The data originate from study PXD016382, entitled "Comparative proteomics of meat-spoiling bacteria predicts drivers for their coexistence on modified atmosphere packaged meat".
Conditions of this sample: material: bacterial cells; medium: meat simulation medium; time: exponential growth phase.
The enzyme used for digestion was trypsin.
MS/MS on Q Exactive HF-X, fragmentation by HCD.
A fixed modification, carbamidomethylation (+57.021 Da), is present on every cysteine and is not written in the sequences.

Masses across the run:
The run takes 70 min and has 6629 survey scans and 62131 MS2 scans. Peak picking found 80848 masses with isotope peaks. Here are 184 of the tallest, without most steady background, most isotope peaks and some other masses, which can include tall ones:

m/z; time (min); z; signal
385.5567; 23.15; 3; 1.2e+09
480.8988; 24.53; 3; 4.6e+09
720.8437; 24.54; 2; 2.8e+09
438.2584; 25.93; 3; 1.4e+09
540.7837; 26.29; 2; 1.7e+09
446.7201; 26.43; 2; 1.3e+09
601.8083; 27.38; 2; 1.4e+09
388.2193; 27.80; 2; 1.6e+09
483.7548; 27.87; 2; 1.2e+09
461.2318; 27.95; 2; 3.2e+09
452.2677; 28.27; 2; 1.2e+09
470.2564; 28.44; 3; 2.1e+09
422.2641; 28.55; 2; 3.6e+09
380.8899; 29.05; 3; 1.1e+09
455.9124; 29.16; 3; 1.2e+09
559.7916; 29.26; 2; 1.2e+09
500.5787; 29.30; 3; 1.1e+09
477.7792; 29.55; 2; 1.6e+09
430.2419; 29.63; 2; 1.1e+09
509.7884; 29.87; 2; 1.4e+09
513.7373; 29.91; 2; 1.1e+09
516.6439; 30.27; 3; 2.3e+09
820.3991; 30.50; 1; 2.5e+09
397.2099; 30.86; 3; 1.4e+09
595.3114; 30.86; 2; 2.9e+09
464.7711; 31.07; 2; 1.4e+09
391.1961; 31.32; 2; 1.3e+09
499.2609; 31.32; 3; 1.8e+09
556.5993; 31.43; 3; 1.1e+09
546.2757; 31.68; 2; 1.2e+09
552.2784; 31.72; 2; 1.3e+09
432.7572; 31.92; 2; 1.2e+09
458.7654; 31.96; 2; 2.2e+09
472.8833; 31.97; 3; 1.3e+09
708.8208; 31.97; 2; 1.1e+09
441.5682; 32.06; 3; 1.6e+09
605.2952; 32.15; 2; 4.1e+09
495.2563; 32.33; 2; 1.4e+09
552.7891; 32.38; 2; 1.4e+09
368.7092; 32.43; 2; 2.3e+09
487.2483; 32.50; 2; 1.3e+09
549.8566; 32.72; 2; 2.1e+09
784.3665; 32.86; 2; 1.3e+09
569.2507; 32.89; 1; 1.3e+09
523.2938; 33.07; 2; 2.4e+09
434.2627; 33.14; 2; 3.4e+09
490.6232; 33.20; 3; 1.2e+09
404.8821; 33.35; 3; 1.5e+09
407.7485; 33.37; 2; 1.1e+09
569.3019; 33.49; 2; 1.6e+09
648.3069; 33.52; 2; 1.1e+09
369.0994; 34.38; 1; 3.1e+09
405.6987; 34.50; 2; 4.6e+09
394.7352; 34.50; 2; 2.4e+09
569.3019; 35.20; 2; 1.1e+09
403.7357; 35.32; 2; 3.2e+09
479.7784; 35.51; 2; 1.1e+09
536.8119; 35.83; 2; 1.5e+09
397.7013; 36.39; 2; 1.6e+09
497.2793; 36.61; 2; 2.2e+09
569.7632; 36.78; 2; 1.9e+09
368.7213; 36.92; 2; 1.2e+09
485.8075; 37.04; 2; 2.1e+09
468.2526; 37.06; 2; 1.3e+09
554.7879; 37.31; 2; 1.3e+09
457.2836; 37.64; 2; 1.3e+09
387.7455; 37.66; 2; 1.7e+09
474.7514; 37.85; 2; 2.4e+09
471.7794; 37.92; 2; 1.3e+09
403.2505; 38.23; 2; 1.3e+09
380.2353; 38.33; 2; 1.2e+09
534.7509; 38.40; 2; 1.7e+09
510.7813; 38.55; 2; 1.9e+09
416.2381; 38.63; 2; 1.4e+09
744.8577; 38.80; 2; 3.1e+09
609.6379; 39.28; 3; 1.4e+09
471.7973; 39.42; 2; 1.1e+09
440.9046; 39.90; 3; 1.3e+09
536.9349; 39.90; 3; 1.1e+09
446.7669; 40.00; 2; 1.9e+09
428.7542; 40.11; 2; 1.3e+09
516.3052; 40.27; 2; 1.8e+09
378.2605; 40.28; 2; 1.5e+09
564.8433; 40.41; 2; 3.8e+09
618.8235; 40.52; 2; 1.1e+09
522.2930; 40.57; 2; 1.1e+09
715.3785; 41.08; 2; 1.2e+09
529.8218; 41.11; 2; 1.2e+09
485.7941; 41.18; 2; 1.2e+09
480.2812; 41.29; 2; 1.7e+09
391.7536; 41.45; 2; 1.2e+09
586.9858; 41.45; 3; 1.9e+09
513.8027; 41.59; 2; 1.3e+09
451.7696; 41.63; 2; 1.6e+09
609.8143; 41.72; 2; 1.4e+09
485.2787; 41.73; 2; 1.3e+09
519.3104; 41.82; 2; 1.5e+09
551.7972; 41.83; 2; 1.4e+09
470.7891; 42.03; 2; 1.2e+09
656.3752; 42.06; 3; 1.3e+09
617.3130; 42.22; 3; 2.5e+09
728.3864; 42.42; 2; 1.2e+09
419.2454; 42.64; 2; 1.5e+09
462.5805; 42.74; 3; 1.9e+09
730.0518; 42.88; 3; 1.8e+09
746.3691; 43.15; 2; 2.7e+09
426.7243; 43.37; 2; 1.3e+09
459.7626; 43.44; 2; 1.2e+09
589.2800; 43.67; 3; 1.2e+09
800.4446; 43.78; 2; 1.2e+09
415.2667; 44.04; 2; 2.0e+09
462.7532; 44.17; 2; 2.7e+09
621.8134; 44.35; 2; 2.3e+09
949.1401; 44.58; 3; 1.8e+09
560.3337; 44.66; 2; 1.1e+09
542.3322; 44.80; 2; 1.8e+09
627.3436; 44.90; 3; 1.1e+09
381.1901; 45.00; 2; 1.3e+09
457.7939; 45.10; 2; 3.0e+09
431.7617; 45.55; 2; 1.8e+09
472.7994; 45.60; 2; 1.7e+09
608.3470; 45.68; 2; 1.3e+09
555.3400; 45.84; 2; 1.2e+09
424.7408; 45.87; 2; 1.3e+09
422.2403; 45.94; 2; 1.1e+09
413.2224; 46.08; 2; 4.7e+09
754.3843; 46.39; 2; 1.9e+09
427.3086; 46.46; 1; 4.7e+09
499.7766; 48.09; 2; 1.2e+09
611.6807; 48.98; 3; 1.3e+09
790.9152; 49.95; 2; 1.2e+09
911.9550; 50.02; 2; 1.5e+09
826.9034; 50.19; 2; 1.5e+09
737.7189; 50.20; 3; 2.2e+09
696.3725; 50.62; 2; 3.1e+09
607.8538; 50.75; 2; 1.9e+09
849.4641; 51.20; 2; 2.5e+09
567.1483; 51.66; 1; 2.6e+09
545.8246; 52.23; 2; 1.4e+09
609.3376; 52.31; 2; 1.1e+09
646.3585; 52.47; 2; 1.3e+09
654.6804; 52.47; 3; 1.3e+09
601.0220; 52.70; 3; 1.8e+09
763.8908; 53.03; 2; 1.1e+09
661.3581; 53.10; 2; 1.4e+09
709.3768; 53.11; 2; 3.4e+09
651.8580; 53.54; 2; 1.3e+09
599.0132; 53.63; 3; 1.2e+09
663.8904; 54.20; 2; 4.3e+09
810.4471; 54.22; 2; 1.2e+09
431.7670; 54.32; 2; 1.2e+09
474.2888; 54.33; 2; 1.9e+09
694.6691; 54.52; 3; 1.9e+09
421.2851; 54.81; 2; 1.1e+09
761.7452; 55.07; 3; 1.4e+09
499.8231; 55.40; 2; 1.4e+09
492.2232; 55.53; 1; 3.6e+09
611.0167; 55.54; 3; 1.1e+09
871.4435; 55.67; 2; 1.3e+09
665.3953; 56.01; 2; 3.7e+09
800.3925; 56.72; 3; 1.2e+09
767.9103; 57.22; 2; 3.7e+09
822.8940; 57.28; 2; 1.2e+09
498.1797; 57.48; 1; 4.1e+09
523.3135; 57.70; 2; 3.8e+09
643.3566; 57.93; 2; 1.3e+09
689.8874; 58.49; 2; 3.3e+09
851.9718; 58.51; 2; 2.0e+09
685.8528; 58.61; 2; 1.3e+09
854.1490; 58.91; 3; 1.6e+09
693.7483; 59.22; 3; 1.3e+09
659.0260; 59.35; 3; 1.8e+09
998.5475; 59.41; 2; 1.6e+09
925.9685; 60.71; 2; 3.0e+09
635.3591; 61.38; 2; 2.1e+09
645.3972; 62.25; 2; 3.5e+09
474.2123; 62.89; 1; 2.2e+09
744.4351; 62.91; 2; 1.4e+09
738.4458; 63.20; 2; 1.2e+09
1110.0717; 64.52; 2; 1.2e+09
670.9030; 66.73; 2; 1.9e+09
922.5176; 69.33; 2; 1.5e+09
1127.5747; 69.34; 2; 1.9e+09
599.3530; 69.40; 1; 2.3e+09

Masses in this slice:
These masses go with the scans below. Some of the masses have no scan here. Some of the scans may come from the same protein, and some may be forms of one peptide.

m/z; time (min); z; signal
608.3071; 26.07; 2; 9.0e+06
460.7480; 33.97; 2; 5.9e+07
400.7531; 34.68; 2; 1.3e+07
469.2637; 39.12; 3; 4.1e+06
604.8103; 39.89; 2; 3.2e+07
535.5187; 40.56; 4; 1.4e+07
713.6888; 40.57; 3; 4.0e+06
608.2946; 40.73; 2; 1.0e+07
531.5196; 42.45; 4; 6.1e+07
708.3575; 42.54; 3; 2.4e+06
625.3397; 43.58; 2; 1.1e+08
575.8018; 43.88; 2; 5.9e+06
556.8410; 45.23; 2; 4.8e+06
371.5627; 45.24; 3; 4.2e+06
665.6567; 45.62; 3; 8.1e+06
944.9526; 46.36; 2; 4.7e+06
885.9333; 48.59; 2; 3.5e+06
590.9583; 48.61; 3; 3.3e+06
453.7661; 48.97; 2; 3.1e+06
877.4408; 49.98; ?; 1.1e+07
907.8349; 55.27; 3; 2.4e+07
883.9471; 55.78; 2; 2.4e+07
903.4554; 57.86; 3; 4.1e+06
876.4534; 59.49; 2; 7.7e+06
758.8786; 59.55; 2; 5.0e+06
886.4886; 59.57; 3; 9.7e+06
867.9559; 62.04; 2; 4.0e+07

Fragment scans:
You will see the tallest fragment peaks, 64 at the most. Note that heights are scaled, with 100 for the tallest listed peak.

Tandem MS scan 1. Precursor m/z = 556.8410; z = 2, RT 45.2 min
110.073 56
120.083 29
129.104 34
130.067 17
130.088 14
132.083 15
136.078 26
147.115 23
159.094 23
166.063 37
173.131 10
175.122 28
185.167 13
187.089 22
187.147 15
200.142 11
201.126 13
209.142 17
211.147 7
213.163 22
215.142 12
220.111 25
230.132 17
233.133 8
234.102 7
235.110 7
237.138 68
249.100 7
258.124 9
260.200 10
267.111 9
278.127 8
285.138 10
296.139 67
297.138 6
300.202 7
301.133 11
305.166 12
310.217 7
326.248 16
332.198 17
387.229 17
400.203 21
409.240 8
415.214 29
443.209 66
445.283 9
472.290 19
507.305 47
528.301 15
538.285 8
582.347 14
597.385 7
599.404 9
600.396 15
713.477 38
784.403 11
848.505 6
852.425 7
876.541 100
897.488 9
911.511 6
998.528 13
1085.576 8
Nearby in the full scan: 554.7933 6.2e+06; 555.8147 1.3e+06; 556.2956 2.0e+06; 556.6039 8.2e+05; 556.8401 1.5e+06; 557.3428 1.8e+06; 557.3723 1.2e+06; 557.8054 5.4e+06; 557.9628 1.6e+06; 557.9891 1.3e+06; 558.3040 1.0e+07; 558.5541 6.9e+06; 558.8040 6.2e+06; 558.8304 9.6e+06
Best match: VHYLQLAIR, 0.95
Peak annotations: {"110.07": "immonium H", "136.08": "immonium Y", "175.12": "y1", "209.14": "a2", "237.14": "b2", "400.20": "b3", "507.31": "y8++", "600.40": "y5", "713.48": "y6", "876.54": "y7"}

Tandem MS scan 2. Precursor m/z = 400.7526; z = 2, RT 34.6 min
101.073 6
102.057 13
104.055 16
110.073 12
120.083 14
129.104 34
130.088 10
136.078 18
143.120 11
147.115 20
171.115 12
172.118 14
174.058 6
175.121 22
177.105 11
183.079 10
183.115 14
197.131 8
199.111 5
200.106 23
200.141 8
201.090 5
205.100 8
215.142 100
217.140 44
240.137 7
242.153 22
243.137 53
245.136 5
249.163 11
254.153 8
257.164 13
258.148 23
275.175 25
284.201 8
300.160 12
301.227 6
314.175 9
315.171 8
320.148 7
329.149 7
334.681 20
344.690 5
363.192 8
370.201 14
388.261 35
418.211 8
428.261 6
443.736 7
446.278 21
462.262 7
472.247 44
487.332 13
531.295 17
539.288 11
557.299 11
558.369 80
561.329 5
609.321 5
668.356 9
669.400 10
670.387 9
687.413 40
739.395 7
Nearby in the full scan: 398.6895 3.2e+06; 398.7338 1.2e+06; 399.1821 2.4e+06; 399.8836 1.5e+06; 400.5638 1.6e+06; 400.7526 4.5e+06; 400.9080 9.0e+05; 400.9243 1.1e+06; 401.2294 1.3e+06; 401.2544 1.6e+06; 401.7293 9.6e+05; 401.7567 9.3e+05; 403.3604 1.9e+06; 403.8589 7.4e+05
Best match: LEAVLQK, 0.99
Peak annotations: {"101.07": "immonium Q", "102.06": "immonium E", "129.10": "y1-H2O", "130.09": "y1-NH3", "143.12": "internal AV-CO", "147.12": "y1", "171.12": "internal AV", "183.08": "internal EA-H2O", "201.09": "internal EA", "215.14": "a2", "242.15": "internal LQ", "243.14": "b2", "257.16": "y2-H2O", "258.15": "y2-NH3", "275.18": "y2", "284.20": "internal AVL", "300.16": "internal EAV", "314.18": "b3", "388.26": "y3", "487.33": "y4", "558.37": "y5", "669.40": "y6-H2O", "670.39": "y6-NH3", "687.41": "y6"}

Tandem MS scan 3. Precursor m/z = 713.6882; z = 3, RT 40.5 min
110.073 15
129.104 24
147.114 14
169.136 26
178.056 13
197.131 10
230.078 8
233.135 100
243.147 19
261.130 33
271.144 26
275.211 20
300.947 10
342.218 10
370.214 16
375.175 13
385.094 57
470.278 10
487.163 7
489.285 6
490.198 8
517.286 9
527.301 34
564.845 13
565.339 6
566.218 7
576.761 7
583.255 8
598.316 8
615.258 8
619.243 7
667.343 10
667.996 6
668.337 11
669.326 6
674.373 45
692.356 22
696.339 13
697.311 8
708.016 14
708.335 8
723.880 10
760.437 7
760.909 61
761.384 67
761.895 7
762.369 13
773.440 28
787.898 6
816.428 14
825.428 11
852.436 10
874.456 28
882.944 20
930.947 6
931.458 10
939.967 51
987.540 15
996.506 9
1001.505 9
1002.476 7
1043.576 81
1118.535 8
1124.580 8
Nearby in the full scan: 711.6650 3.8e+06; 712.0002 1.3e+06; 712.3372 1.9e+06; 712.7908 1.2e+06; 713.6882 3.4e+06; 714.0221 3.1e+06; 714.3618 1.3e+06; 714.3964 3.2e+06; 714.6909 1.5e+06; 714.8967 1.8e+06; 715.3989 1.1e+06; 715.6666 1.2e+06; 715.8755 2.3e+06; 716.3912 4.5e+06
Best match: M(+15.99)LNDEPVEAHILPCGGDKK, 0.99
Peak annotations: {"110.07": "immonium H", "129.10": "y1-H2O", "147.11": "y1", "197.13": "b2-CH4SO", "230.08": "internal ND", "233.14": "a2", "261.13": "b2", "275.21": "y2", "375.18": "b3", "487.16": "internal PCGGD", "490.20": "b4", "576.76": "b10++", "598.32": "y11++", "619.24": "b5", "692.36": "p-CH4SO+++", "708.02": "p-NH3+++", "760.91": "y14++", "816.43": "y15-H2O++", "825.43": "y15++", "874.46": "y8", "882.94": "y16++", "931.46": "y17-NH3++", "939.97": "y17++", "987.54": "y9", "996.51": "y18++"}

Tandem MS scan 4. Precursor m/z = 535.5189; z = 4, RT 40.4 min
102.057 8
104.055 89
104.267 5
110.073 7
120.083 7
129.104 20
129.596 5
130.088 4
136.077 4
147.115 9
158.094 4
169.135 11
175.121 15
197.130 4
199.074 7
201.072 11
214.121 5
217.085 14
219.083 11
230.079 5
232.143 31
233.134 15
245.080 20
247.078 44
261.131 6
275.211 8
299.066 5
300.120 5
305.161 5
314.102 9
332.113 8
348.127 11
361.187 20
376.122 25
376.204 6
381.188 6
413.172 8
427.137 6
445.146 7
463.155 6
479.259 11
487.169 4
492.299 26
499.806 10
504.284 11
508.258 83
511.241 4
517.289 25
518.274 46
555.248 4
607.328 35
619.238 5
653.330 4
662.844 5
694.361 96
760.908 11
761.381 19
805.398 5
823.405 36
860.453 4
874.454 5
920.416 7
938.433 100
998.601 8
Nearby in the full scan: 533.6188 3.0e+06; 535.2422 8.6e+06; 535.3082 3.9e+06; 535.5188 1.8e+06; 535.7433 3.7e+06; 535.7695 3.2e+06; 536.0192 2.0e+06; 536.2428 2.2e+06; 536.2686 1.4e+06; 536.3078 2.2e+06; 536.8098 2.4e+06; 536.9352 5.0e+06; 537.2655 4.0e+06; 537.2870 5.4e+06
The same neutral mass as scan 3, in a different charge state and at about the same time. Recurring here: that scan's b2, b5, y1, y2, y8 and y14++.
Best match: M(+15.99)LNDEPVEAHILPCGGDKK, 0.90
Peak annotations: {"102.06": "immonium E", "104.06": "immonium M", "110.07": "immonium H", "129.10": "y1-H2O", "129.60": "y2-NH3++", "130.09": "y1-NH3", "147.12": "y1", "197.13": "b2-CH4SO", "233.13": "a2", "261.13": "b2", "275.21": "y2", "381.19": "y7++", "504.28": "y5", "555.25": "b5-CH4SO", "619.24": "b5", "662.84": "y12++", "760.91": "y14++", "874.45": "y8"}

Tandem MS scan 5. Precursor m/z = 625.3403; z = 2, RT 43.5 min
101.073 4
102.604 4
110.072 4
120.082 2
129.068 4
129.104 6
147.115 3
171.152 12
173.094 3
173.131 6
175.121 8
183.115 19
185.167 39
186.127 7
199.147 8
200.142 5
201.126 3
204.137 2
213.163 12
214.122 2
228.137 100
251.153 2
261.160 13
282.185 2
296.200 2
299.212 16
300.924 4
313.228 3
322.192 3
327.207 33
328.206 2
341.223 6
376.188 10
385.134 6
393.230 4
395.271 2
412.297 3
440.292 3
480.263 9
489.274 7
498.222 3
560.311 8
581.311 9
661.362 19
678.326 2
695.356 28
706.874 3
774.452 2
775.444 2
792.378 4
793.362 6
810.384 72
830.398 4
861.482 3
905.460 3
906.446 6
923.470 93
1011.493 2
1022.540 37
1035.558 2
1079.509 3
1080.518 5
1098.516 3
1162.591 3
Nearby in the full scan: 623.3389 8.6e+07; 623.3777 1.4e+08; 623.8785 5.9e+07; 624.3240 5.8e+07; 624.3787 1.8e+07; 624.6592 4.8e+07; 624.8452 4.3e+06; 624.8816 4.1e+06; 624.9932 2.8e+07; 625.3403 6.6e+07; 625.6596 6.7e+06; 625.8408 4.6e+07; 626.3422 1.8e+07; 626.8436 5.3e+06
Best match: GAVVIDNTSAFR, 0.99
Peak annotations: {"101.07": "a2", "120.08": "immonium F", "129.07": "b2", "171.15": "internal VV-CO", "175.12": "y1", "185.17": "internal VI-CO", "199.15": "internal VV", "200.14": "a3", "213.16": "internal VI", "228.14": "b3", "299.21": "a4", "322.19": "y2", "327.21": "b4", "393.23": "y3", "412.30": "a5", "440.29": "b5", "480.26": "y4", "581.31": "y5", "678.33": "y6-NH3", "695.36": "y6", "792.38": "y7-H2O", "793.36": "y7-NH3", "810.38": "y7", "905.46": "y8-H2O", "906.45": "y8-NH3", "923.47": "y8", "1022.54": "y9"}

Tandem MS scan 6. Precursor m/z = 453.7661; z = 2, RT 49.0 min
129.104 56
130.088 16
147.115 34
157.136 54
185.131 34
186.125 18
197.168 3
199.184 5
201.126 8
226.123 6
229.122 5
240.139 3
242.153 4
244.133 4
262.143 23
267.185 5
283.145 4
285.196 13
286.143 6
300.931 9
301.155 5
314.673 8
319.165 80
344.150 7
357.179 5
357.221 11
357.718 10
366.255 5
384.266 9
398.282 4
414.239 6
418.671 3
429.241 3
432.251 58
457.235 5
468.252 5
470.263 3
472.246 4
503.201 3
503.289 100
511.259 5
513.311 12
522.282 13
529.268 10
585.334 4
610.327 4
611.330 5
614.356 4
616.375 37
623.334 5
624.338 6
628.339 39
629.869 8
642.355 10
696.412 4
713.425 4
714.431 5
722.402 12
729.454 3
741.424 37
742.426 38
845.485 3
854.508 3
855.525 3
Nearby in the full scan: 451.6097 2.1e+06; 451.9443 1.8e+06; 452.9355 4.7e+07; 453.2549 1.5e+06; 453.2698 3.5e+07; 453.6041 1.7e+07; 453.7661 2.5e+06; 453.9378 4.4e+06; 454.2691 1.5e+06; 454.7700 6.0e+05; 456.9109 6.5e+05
Best match: AIVTPFMK, 0.95
Peak annotations: {"129.10": "y1-H2O", "130.09": "y1-NH3", "147.12": "y1", "157.14": "a2", "185.13": "b2", "522.28": "y4", "623.33": "y5", "722.40": "y6"}
Probably co-isolated: VGKVEDILALGDK, charge 3, m/z 452.94; its peaks: y2 262.14, b3 285.20, y3 319.17, b4 384.27, y4 432.25, y5 503.29, b5 513.31, y6 616.38, b6 628.34, b7 741.42, b8 854.51

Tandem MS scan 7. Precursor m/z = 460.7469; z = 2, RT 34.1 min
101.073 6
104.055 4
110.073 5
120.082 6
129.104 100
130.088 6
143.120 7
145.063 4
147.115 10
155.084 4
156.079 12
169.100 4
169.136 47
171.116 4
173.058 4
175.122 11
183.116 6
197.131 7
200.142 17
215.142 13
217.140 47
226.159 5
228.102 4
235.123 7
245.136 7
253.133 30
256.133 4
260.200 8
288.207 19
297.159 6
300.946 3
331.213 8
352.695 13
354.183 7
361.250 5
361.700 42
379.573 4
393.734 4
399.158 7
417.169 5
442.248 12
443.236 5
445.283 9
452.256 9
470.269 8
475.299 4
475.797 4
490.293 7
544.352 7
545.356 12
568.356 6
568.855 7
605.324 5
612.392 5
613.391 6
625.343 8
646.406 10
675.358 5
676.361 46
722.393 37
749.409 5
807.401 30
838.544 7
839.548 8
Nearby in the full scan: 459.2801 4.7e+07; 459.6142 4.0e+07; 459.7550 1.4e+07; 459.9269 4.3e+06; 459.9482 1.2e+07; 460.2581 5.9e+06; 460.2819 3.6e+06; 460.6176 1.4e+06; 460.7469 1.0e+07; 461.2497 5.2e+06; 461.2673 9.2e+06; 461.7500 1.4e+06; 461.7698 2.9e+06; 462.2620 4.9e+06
Best match: IMADETIK, 0.99
Peak annotations: {"104.06": "immonium M", "129.10": "y1-H2O", "130.09": "y1-NH3", "147.12": "y1", "217.14": "a2", "245.14": "b2", "260.20": "y2", "361.25": "y3", "417.17": "internal ADET", "490.29": "y4", "605.32": "y5", "676.36": "y6", "807.40": "y7"}

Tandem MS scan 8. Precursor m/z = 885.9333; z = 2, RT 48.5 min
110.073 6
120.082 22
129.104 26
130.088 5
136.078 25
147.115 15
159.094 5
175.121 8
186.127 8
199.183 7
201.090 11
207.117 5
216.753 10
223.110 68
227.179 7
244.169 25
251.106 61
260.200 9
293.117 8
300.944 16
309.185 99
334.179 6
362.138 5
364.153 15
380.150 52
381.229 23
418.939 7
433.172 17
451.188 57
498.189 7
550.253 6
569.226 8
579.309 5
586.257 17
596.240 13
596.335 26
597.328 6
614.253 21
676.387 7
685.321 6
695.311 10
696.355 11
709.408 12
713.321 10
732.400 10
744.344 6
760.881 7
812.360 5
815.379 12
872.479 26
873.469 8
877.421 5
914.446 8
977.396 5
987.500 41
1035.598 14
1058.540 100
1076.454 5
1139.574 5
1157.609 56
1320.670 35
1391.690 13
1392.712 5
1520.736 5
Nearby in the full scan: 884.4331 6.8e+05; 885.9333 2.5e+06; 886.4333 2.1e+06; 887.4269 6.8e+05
Best match: SYEAYVADYISQHPK, 0.99
Peak annotations: {"110.07": "immonium H", "129.10": "y1-H2O", "130.09": "y1-NH3", "136.08": "immonium Y", "147.12": "y1", "201.09": "internal EA", "223.11": "a2", "244.17": "y2", "251.11": "b2", "293.12": "internal YE", "334.18": "internal AYV", "362.14": "b3-H2O", "364.15": "internal YEA", "380.15": "b3", "381.23": "y3", "433.17": "b4-H2O", "451.19": "b4", "579.31": "y10++", "586.26": "a5", "596.24": "b5-H2O", "614.25": "b5", "695.31": "b6-H2O", "696.36": "y12++", "709.41": "y6", "713.32": "b6", "760.88": "y13++", "872.48": "y7", "877.42": "p-NH3++", "987.50": "y8", "1058.54": "y9", "1157.61": "y10", "1320.67": "y11"}

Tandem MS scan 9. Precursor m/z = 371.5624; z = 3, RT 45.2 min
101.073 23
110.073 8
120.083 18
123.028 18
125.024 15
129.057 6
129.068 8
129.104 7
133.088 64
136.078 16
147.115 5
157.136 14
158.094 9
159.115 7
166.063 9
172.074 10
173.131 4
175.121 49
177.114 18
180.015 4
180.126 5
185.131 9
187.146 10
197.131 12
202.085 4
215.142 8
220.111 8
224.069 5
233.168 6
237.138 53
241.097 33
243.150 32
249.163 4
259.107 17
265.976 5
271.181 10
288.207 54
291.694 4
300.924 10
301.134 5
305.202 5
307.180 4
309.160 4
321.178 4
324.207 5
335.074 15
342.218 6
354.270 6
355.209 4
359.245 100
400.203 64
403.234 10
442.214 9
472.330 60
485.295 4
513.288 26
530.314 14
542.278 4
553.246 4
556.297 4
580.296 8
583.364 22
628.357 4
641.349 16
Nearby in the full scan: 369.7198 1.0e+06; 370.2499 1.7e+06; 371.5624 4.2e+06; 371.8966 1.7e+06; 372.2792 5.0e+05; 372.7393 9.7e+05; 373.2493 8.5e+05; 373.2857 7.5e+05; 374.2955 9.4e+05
Same neutral mass as scan 1, at another charge and at about the same time. Recurring here: that scan's b2, b3 and y1.
Best match: VHYLQLAIR, 0.99
Peak annotations: {"101.07": "immonium Q", "110.07": "immonium H", "136.08": "immonium Y", "157.14": "internal LA-CO", "158.09": "y1-NH3", "175.12": "y1", "180.13": "y3++", "185.13": "internal LA", "237.14": "b2", "271.18": "y2-NH3", "288.21": "y2", "301.13": "internal HY", "321.18": "b5++", "342.22": "y3-NH3", "359.25": "y3", "400.20": "b3", "472.33": "y4", "485.30": "a4", "513.29": "b4", "542.28": "internal HYLQ", "583.36": "y5-NH3", "641.35": "b5"}

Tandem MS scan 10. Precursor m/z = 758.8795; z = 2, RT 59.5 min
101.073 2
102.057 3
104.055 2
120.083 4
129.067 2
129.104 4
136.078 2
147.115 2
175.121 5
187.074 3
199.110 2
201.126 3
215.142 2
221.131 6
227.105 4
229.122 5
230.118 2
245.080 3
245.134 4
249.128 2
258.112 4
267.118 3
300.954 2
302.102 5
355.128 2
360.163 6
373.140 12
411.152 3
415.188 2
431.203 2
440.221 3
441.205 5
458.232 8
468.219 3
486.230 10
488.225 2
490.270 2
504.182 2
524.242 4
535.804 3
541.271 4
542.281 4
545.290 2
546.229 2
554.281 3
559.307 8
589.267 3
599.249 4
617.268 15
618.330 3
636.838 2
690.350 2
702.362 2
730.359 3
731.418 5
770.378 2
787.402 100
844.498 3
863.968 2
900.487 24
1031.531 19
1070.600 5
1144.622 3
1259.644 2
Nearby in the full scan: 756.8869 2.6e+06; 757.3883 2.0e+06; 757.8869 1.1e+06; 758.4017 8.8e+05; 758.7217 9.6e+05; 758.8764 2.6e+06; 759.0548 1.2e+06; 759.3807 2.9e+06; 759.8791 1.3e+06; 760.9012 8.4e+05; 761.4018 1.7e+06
Best match: AGEDLMIPMPTWR, 0.99
Peak annotations: {"101.07": "a2", "102.06": "immonium E", "104.06": "immonium M", "129.07": "b2", "175.12": "y1", "187.07": "internal GE", "199.11": "internal PT", "201.13": "internal DL-CO", "229.12": "internal DL", "230.12": "a3", "245.08": "internal ED", "245.13": "internal LM", "258.11": "b3", "302.10": "internal GED", "355.13": "b4-H2O", "360.16": "internal DLM", "373.14": "b4", "415.19": "internal GEDL", "458.23": "a5", "468.22": "b5-H2O", "486.23": "b5", "542.28": "y4-NH3", "559.31": "y4", "617.27": "b6", "690.35": "y5", "702.36": "a7", "730.36": "b7", "770.38": "y6-NH3", "787.40": "y6", "900.49": "y7", "1031.53": "y8", "1144.62": "y9", "1259.64": "y10"}

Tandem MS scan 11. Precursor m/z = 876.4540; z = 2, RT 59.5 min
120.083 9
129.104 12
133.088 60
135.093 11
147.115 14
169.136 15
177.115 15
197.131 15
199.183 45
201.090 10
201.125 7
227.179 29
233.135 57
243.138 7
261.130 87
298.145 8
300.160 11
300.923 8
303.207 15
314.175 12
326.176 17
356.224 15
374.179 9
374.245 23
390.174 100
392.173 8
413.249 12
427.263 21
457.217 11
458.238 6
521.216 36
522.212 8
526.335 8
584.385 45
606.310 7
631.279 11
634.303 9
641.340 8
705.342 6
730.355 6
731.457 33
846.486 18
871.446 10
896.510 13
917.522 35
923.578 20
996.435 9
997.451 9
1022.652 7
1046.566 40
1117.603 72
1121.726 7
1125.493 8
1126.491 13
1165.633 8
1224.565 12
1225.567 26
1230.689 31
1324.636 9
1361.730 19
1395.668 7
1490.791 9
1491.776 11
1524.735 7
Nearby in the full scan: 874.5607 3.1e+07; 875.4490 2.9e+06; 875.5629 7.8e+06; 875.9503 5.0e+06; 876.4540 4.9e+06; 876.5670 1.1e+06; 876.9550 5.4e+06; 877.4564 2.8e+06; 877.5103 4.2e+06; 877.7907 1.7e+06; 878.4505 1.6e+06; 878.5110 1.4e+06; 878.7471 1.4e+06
Best match: M(+15.99)LEMLAEADFPIAGVK isolated at M+1, 0.99
Peak annotations: {"120.08": "immonium F", "129.10": "y1-H2O", "147.12": "y1", "197.13": "b2-CH4SO", "201.09": "internal AE", "233.14": "a2", "243.14": "internal LE", "261.13": "b2", "303.21": "y3", "314.18": "internal LAE", "326.18": "b3-CH4SO", "374.18": "internal LEM", "374.25": "y4", "390.17": "b3", "457.22": "b4-CH4SO", "521.22": "b4", "584.39": "y6", "606.31": "a5", "634.30": "b5", "641.34": "b6-CH4SO", "705.34": "b6", "731.46": "y7", "846.49": "y8", "917.52": "y9", "1046.57": "y10", "1117.60": "y11", "1230.69": "y12", "1361.73": "y13", "1490.79": "y14"}

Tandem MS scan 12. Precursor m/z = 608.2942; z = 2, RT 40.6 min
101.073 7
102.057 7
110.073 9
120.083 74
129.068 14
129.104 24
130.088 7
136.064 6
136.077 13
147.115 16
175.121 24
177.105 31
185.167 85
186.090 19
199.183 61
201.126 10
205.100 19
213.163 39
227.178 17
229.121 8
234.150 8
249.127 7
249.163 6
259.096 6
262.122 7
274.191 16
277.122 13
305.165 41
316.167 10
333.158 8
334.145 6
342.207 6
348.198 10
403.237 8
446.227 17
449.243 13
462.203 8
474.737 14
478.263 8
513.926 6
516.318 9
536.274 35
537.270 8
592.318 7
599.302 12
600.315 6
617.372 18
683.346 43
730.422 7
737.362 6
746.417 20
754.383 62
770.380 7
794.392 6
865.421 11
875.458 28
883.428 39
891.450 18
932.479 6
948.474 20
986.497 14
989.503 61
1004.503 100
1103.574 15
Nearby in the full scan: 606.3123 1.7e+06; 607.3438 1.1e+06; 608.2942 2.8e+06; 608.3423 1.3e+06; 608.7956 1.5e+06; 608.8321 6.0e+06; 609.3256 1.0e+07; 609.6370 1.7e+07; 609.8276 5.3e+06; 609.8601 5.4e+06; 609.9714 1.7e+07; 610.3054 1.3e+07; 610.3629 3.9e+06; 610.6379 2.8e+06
Best match: AGGFEAFSTNSK, 0.99
Peak annotations: {"101.07": "a2", "102.06": "immonium E", "120.08": "immonium F", "129.07": "b2", "129.10": "y1-H2O", "130.09": "y1-NH3", "147.12": "y1", "186.09": "b3", "234.15": "y2", "262.12": "internal GGF", "305.17": "a4", "333.16": "b4", "334.15": "internal GFE", "449.24": "y4", "462.20": "b5", "536.27": "y5", "683.35": "y6", "737.36": "y7-NH3", "754.38": "y7", "865.42": "y8-H2O", "883.43": "y8"}

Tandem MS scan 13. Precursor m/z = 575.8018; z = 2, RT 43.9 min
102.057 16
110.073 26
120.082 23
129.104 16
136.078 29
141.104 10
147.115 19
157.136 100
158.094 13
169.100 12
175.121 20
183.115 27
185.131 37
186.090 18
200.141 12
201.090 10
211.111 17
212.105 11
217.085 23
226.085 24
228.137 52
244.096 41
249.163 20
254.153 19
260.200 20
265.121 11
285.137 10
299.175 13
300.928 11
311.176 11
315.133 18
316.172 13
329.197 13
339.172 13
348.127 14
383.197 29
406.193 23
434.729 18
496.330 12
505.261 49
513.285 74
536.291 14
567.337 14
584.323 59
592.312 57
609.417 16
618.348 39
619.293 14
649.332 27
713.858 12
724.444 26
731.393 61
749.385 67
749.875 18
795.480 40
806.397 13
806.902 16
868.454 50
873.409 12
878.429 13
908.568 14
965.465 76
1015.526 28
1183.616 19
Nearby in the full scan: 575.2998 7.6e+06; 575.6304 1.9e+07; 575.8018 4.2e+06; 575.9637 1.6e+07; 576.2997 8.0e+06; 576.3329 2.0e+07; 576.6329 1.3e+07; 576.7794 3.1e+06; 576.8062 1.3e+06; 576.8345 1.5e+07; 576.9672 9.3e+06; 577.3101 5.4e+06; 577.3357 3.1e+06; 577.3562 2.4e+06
Best match: AISEMIVACR isolated at M+1, 0.99
Peak annotations: {"102.06": "immonium E", "157.14": "a2", "158.09": "y1-NH3", "175.12": "y1", "185.13": "b2", "254.15": "b3-H2O", "348.13": "internal SEM", "383.20": "b4-H2O", "406.19": "y3", "505.26": "y4", "618.35": "y5", "749.39": "y6", "878.43": "y7", "965.47": "y8"}

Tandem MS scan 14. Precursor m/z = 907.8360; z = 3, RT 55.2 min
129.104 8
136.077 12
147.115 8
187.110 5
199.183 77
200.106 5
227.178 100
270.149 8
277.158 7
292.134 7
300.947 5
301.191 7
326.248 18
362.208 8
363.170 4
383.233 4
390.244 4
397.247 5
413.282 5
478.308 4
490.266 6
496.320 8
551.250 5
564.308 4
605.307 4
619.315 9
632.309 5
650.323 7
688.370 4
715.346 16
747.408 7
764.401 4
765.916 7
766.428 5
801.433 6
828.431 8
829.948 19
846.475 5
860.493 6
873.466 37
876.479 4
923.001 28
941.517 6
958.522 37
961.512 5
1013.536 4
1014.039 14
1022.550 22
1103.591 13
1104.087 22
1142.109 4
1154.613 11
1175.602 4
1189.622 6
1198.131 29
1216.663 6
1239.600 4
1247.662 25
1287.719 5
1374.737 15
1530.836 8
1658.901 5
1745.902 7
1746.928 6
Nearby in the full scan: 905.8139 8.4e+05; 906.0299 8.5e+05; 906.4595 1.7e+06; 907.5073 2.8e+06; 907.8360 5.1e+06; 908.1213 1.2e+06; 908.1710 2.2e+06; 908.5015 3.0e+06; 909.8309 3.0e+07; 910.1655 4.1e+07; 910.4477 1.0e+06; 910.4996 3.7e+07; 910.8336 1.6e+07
Best match: IIVSTYQAVSGAGVSAINELKEQSQK isolated at M+1, 0.99
Peak annotations: {"129.10": "y1-H2O", "136.08": "immonium Y", "147.12": "y1", "187.11": "internal VS", "199.18": "a2", "200.11": "internal QA", "227.18": "b2", "292.13": "internal YQ", "326.25": "b3", "362.21": "y3", "363.17": "internal YQA", "413.28": "b4", "490.27": "y4", "496.32": "b5-H2O", "619.32": "y5", "747.41": "y6", "765.92": "y14++", "801.43": "y15++", "829.95": "y16++", "860.49": "y7", "873.47": "y17++", "876.48": "b8", "923.00": "y18++", "958.52": "y19++", "1013.54": "y20-H2O++", "1014.04": "y20-NH3++", "1022.55": "y20++", "1103.59": "y9", "1104.09": "y21++", "1154.61": "y22++", "1189.62": "y23-NH3++", "1198.13": "y23++", "1216.66": "y10", "1247.66": "b13", "1287.72": "y11", "1374.74": "y12", "1530.84": "y14", "1658.90": "y16", "1745.90": "y17"}

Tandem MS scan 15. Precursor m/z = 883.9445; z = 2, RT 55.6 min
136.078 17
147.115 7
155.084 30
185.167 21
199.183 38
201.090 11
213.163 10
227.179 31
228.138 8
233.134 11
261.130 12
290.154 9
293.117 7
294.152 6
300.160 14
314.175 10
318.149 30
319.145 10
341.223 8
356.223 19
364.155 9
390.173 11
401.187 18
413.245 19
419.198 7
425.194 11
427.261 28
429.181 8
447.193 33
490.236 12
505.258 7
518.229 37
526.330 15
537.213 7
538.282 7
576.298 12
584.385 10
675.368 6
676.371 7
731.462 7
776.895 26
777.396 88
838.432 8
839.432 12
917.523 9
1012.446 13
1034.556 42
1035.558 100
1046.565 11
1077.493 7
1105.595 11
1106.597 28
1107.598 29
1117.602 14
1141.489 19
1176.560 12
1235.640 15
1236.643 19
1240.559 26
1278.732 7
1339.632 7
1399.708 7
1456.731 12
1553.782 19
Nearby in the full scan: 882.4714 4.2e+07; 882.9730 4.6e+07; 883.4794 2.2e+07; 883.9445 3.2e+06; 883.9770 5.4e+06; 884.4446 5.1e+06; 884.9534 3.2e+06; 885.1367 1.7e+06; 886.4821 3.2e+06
Best match: M(+15.99)LEM(+15.99)LAEADFPIAGVK, 0.90
Peak annotations: {"147.12": "y1", "233.13": "a2", "261.13": "b2", "390.17": "b3", "537.21": "b4", "584.39": "y6", "917.52": "y9", "1046.57": "y10", "1117.60": "y11"}
Probably co-isolated: LIEAVVETDEELMM(+15.99)K, charge 2, m/z 883.44; its peaks: b2 227.18, y2 294.15, b3 356.22, y3 425.19, b4 427.26, b5 526.33, y4 538.28, y8 1012.45, y9 1141.49, y10 1240.56, y11 1339.63

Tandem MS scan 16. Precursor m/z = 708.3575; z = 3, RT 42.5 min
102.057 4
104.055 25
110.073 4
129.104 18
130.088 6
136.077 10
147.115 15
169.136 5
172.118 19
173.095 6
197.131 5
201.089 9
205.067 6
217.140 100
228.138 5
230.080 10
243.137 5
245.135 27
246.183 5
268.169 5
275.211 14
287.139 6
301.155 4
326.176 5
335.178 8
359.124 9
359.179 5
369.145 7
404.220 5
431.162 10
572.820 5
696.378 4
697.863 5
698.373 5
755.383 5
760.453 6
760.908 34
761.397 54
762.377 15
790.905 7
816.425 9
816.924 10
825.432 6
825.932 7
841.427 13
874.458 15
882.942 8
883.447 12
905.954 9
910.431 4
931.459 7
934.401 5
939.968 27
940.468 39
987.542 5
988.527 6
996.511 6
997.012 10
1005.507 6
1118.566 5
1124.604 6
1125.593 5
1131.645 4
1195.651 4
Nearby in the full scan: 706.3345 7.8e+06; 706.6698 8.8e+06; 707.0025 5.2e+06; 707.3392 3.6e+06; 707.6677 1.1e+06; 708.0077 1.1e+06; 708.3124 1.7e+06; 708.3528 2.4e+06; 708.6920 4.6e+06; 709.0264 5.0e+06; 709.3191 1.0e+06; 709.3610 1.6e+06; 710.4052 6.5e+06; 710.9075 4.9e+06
Against scan 3, the neutral mass is about 15.99 Da lighter. The peaks in common include that scan's y2, y8, y9, y14++, y15++, y16++, y17++ and y18++. Shifted by that mass: scan 3's b2 to 245.14, b3 to 359.18.
Best match: MLNDEPVEAHILPCGGDKK, 0.99
Peak annotations: {"102.06": "immonium E", "104.06": "immonium M", "110.07": "immonium H", "129.10": "y1-H2O", "130.09": "y1-NH3", "147.12": "y1", "169.14": "internal PV-CO", "173.10": "internal EA-CO", "197.13": "internal PV", "201.09": "internal EA", "217.14": "a2", "228.14": "internal LN", "230.08": "internal ND", "245.14": "b2", "275.21": "y2", "301.16": "internal GDK", "326.18": "internal EPV", "359.12": "internal NDE", "359.18": "b3", "760.91": "y14++", "816.43": "y15-H2O++", "816.92": "y15-NH3++", "825.43": "y15++", "825.93": "y15++ isotope", "874.46": "y8", "882.94": "y16++", "883.45": "y16++ isotope", "931.46": "y17-NH3++", "939.97": "y17++", "940.47": "y17++ isotope", "987.54": "y9", "996.51": "y18++", "997.01": "y18++ isotope", "1124.60": "y10", "1195.65": "y11"}

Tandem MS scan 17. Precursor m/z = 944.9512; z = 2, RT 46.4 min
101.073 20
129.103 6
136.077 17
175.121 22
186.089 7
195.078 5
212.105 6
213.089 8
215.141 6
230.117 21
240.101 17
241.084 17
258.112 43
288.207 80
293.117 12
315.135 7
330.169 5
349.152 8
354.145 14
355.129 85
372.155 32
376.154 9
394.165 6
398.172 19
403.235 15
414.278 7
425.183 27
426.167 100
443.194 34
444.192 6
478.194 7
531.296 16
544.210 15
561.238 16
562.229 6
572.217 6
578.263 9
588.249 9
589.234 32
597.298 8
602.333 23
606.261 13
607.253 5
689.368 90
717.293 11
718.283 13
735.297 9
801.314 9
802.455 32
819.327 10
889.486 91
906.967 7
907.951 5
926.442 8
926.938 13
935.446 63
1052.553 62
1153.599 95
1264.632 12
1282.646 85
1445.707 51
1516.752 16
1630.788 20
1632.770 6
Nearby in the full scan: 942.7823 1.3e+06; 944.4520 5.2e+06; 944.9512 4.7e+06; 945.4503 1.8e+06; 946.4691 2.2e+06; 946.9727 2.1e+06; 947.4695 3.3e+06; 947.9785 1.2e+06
Best match: QENAYETYSISAQDLR isolated at M+1, 0.99
Peak annotations: {"101.07": "a1", "136.08": "immonium Y", "175.12": "y1", "186.09": "internal NA", "230.12": "a2", "240.10": "b2-H2O", "241.08": "b2-NH3", "258.11": "b2", "288.21": "y2", "293.12": "internal YE", "315.14": "internal ENA", "349.15": "internal NAY", "354.15": "b3-H2O", "355.13": "b3-NH3", "372.16": "b3", "376.15": "internal YET-H2O", "394.17": "internal YET", "403.24": "y3", "425.18": "b4-H2O", "426.17": "b4-NH3", "443.19": "b4", "531.30": "y4", "578.26": "a5", "588.25": "b5-H2O", "589.23": "b5-NH3", "602.33": "y5", "606.26": "b5", "689.37": "y6", "717.29": "b6-H2O", "718.28": "b6-NH3", "735.30": "b6", "802.46": "y7", "819.33": "b7-NH3", "889.49": "y8", "935.45": "p-H2O++", "1052.55": "y9", "1153.60": "y10", "1264.63": "y11-H2O", "1282.65": "y11", "1445.71": "y12", "1516.75": "y13", "1630.79": "y14"}

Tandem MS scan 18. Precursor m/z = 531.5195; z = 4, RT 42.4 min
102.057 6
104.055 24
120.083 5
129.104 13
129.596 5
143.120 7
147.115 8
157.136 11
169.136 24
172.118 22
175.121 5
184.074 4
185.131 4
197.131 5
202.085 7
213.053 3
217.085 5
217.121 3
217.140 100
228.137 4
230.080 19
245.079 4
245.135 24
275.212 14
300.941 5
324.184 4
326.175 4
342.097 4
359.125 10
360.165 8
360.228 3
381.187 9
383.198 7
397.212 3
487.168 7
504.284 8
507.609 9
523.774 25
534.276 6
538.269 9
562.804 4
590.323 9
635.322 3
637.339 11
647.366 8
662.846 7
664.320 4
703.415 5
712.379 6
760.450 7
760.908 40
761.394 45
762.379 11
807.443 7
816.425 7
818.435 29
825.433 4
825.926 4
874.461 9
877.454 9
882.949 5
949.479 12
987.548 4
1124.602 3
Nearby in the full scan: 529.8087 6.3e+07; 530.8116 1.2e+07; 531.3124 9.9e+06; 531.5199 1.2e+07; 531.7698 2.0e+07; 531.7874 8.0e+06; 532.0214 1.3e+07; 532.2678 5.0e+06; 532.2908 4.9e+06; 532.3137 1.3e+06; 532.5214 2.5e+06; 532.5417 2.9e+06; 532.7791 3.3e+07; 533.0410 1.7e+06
The same neutral mass as scan 16, in a different charge state and at about the same time. The peaks in common include scan 16's y1, y2, y8, y9, y10, y14++, y15++ and y16++.
Best match: MLNDEPVEAHILPCGGDKK, 0.99
Peak annotations: {"102.06": "immonium E", "104.06": "immonium M", "129.10": "y1-H2O", "129.60": "y2-NH3++", "147.12": "y1", "169.14": "internal PV-CO", "197.13": "internal PV", "202.09": "internal ND-CO", "217.09": "internal DE-CO", "217.14": "a2", "228.14": "internal LN", "230.08": "internal ND", "245.08": "internal DE", "245.14": "b2", "275.21": "y2", "326.18": "internal EPV", "359.13": "internal NDE", "381.19": "y7++", "397.21": "internal PVEA", "487.17": "internal PCGGD", "504.28": "y5", "507.61": "y14+++", "534.28": "internal PVEAH", "562.80": "y10++", "662.85": "y12++", "664.32": "y6", "712.38": "y13++", "760.91": "y14++", "816.43": "y15-H2O++", "825.43": "y15++", "874.46": "y8", "882.95": "y16++", "987.55": "y9", "1124.60": "y10"}

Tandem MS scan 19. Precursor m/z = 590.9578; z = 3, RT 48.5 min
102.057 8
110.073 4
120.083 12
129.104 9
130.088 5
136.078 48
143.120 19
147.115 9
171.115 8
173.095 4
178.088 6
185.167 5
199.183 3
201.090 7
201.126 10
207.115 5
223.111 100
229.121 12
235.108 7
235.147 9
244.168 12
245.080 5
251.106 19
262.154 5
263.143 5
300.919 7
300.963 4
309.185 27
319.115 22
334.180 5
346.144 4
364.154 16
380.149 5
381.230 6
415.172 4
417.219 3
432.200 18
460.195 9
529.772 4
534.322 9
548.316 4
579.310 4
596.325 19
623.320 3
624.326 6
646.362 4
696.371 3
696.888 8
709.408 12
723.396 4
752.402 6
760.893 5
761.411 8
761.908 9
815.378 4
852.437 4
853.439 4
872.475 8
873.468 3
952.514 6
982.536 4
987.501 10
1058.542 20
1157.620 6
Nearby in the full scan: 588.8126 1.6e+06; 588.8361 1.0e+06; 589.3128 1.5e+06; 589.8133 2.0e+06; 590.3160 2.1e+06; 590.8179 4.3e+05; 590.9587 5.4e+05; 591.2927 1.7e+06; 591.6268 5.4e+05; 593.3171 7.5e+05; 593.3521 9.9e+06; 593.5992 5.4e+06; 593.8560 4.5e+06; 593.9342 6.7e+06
The same neutral mass as scan 8, at another charge and at about the same time. Shared peaks include that scan's y2, y3, y6, y7, y8, y9, y10 and y10++.
Best match: SYEAYVADYISQHPK, 0.99
Peak annotations: {"102.06": "immonium E", "110.07": "immonium H", "129.10": "y1-H2O", "130.09": "y1-NH3", "136.08": "immonium Y", "143.12": "internal VA-CO", "147.12": "y1", "171.12": "internal VA", "173.10": "internal EA-CO", "201.09": "internal EA", "201.13": "internal IS", "223.11": "a2", "235.15": "internal YV-CO", "244.17": "y2", "251.11": "b2", "263.14": "internal YV", "334.18": "internal AYV", "346.14": "internal YEA-H2O", "364.15": "internal YEA", "380.15": "b3", "381.23": "y3", "529.77": "y9++", "579.31": "y10++", "596.33": "y5", "709.41": "y6", "872.48": "y7", "987.50": "y8", "1058.54": "y9", "1157.62": "y10"}

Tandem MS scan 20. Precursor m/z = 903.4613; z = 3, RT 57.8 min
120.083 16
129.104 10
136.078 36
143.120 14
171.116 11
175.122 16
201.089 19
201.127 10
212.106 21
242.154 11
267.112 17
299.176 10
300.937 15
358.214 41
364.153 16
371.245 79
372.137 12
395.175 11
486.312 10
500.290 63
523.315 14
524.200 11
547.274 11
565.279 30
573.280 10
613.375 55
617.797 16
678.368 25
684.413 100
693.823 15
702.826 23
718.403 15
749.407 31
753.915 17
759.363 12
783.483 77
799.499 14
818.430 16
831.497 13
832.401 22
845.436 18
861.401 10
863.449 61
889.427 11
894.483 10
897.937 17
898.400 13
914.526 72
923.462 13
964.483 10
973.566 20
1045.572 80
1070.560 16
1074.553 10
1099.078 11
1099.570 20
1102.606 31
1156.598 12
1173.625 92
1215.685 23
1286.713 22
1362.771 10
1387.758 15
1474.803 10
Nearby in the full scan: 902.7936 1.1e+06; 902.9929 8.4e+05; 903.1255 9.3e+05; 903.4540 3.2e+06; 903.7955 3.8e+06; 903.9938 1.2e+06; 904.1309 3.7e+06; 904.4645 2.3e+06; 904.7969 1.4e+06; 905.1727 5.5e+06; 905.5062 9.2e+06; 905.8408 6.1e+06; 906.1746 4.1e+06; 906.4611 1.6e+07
Best match: EHQGIIANPNCSTIQMMVALEPVR, 0.99
Peak annotations: {"143.12": "internal GI-CO", "171.12": "internal GI", "175.12": "y1", "212.11": "internal NP", "242.15": "internal IQ", "267.11": "b2", "299.18": "internal QGI", "371.25": "y3", "372.14": "internal PNC", "395.18": "b3", "500.29": "y4", "547.27": "b5-H2O", "565.28": "b5", "613.38": "y5", "617.80": "b11++", "678.37": "b6", "684.41": "y6", "702.83": "b13-H2O++", "749.41": "b7", "759.36": "b14-H2O++", "783.48": "y7", "832.40": "b15++", "845.44": "b8-H2O", "863.45": "b8", "889.43": "b16-NH3++", "897.94": "b16++", "914.53": "y8", "923.46": "y16++", "1045.57": "y9", "1074.55": "b10", "1156.60": "y10-NH3", "1173.63": "y10", "1286.71": "y11", "1387.76": "y12", "1474.80": "y13"}

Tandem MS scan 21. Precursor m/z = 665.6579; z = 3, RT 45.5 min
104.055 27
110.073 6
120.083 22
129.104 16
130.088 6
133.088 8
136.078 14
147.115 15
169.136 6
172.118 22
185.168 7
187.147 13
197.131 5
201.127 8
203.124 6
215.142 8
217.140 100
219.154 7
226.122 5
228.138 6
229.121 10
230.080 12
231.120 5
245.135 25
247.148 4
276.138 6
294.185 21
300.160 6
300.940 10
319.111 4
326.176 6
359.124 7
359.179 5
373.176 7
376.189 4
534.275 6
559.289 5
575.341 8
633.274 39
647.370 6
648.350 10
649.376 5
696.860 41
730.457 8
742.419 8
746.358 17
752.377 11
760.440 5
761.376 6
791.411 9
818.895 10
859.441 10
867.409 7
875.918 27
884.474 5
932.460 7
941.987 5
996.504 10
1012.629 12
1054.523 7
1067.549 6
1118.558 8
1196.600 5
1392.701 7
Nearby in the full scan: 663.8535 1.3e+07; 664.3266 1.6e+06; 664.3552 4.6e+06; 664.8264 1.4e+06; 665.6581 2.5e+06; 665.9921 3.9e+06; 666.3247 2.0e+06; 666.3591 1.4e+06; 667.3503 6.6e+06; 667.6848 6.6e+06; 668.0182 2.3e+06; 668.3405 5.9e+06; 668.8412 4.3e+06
Compared with scan 18, this peptide measures about 128.10 Da lighter. The peaks in common include scan 18's b2 and y1. Shifted by that mass, divided by the ion's charge: scan 18's y5 to 376.19 (y4 here), y8 to 746.36 (y7 here), y9 to 859.44 (y8 here), y10 to 996.50 (y9 here), y14++ to 696.86 (y13++ here).
Best match: MLNDEPVEAHILPCGGDK, 0.99
Peak annotations: {"104.06": "immonium M", "110.07": "immonium H", "129.10": "y1-H2O", "130.09": "y1-NH3", "147.12": "y1", "169.14": "internal PV-CO", "197.13": "internal PV", "201.13": "internal VE-CO", "217.14": "a2", "228.14": "internal LN", "229.12": "internal VE", "230.08": "internal ND", "245.14": "b2", "300.16": "internal VEA", "326.18": "internal EPV", "359.12": "internal NDE", "359.18": "b3", "376.19": "y4", "534.28": "y10++", "633.27": "y6", "696.86": "y13++", "746.36": "y7", "752.38": "y14-H2O++", "761.38": "y14++", "818.90": "y15++", "859.44": "y8", "867.41": "b16++", "875.92": "y16++", "932.46": "y17++", "996.50": "y9", "1067.55": "y10", "1392.70": "y13"}

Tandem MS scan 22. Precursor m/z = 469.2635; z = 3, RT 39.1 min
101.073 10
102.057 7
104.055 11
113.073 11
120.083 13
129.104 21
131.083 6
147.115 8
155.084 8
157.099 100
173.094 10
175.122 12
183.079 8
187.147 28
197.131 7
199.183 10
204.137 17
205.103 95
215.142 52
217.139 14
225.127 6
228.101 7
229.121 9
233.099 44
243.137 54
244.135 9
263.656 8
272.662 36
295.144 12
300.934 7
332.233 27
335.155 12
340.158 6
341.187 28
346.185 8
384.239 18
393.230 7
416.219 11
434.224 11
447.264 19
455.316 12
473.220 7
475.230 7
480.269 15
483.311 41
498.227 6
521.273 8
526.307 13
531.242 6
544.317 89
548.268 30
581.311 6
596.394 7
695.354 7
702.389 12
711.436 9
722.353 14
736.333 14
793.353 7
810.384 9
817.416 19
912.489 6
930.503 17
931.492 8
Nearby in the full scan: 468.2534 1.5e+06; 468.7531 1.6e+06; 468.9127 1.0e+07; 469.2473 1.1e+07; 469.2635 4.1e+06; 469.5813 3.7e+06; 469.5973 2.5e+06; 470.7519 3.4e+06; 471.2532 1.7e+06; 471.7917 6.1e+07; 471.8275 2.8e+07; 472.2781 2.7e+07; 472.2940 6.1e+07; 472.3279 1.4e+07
Compared with scan 5, this peptide measures about 156.10 Da heavier. Shared peaks include that scan's y1, y3, y4, y5, y6 and y7. Moved by the same mass: that scan's b3 to 384.24 (b4 here), b4 to 483.31 (b5 here), b5 to 596.39 (b6 here).
Best match: RGAVVIDNTSAFR, 0.90
Peak annotations: {"120.08": "immonium F", "175.12": "y1", "384.24": "b4", "393.23": "y3", "455.32": "a5", "480.27": "y4", "483.31": "b5", "581.31": "y5", "596.39": "b6", "695.35": "y6", "793.35": "y7-NH3", "810.38": "y7"}

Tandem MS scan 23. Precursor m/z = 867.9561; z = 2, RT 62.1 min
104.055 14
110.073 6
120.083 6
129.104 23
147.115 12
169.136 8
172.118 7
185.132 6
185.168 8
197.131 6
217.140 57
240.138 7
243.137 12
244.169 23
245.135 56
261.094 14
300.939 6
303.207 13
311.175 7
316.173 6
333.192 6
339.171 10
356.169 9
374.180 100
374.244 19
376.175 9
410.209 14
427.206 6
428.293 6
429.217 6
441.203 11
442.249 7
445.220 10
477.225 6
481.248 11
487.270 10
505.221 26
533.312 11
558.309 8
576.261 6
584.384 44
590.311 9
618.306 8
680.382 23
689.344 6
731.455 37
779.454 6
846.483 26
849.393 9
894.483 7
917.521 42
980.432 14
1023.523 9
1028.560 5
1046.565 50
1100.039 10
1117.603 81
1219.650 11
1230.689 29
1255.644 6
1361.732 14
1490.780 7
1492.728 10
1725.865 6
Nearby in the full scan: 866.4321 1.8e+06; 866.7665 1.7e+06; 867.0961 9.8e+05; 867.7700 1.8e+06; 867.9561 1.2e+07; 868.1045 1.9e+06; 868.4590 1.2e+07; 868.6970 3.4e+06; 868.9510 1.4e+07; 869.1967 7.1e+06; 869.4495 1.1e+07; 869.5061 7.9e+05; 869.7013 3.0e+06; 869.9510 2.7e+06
Relative to scan 15, this peptide measures about 31.98 Da lighter. Shared peaks include scan 15's y1, y6, y9, y10 and y11.
Best match: MLEMLAEADFPIAGVK, 0.99
Peak annotations: {"104.06": "immonium M", "120.08": "immonium F", "129.10": "y1-H2O", "147.12": "y1", "185.13": "internal LA", "217.14": "a2", "243.14": "internal LE", "245.14": "b2", "261.09": "internal EM", "303.21": "y3", "316.17": "internal MLA", "356.17": "b3-H2O", "374.18": "b3", "374.24": "y4", "445.22": "internal EMLA", "477.23": "a4", "505.22": "b4", "584.38": "y6", "590.31": "a5", "618.31": "b5", "689.34": "b6", "731.46": "y7", "846.48": "y8", "917.52": "y9", "1028.56": "y10-H2O", "1046.57": "y10", "1117.60": "y11", "1230.69": "y12", "1361.73": "y13", "1490.78": "y14"}

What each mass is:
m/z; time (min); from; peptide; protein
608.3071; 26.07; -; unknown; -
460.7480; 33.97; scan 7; IMADETIK; asd
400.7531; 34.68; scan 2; LEAVLQK; 2-dehydropantoate 2-reductase N-terminal domain-containing protein (A0AAW9JQE2)
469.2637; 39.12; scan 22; RGAVVIDNTSAFR; asd
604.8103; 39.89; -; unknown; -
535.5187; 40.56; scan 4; M(+15.99)LNDEPVEAHILPCGGDKK; asd
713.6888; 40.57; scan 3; M(+15.99)LNDEPVEAHILPCGGDKK; asd
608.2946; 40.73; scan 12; AGGFEAFSTNSK; 2-dehydropantoate 2-reductase N-terminal domain-containing protein (A0AAW9JQE2)
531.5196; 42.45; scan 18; MLNDEPVEAHILPCGGDKK; asd
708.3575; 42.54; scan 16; MLNDEPVEAHILPCGGDKK; asd
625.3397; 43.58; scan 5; GAVVIDNTSAFR; asd
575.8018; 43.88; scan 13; AISEMIVACR isolated at M+1; 2-dehydropantoate 2-reductase N-terminal domain-containing protein (A0AAW9JQE2)
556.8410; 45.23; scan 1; VHYLQLAIR; 2-dehydropantoate 2-reductase N-terminal domain-containing protein (A0AAW9JQE2)
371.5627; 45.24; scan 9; VHYLQLAIR; 2-dehydropantoate 2-reductase N-terminal domain-containing protein (A0AAW9JQE2)
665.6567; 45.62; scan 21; MLNDEPVEAHILPCGGDK; asd
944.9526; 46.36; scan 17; QENAYETYSISAQDLR isolated at M+1; 2-dehydropantoate 2-reductase N-terminal domain-containing protein (A0AAW9JQE2)
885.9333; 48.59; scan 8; SYEAYVADYISQHPK; 2-dehydropantoate 2-reductase N-terminal domain-containing protein (A0AAW9JQE2)
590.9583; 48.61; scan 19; SYEAYVADYISQHPK; 2-dehydropantoate 2-reductase N-terminal domain-containing protein (A0AAW9JQE2)
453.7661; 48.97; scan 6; AIVTPFMK; 2-dehydropantoate 2-reductase N-terminal domain-containing protein (A0AAW9JQE2)
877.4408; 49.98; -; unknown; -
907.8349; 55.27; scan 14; IIVSTYQAVSGAGVSAINELKEQSQK isolated at M+1; asd
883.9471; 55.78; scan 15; M(+15.99)LEM(+15.99)LAEADFPIAGVK; asd
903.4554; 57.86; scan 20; EHQGIIANPNCSTIQMMVALEPVR; asd
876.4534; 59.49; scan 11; M(+15.99)LEMLAEADFPIAGVK isolated at M+1; asd
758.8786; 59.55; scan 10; AGEDLMIPMPTWR; 2-dehydropantoate 2-reductase N-terminal domain-containing protein (A0AAW9JQE2)
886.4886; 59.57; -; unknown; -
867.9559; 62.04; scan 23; MLEMLAEADFPIAGVK; asd

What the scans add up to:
- Scans 1, 2, 6, 8, 9, 10, 12, 13, 17 and 19: 8 peptides of 2-dehydropantoate 2-reductase N-terminal domain-containing protein (RAK27_03895, A0AAW9JQE2). These scans cover residues 34-49, 185-193, 200-221, 248-255 and 288-322 of its 322 residues.
- Scans 3, 4, 5, 7, 11, 14, 15, 16, 18, 20, 21, 22 and 23: 8 peptides of Aspartate-semialdehyde dehydrogenase (asd, A0AAW9JXM8). These scans cover residues 19-34, 88-100, 119-142, 150-194 and 228-235 of its 349 residues.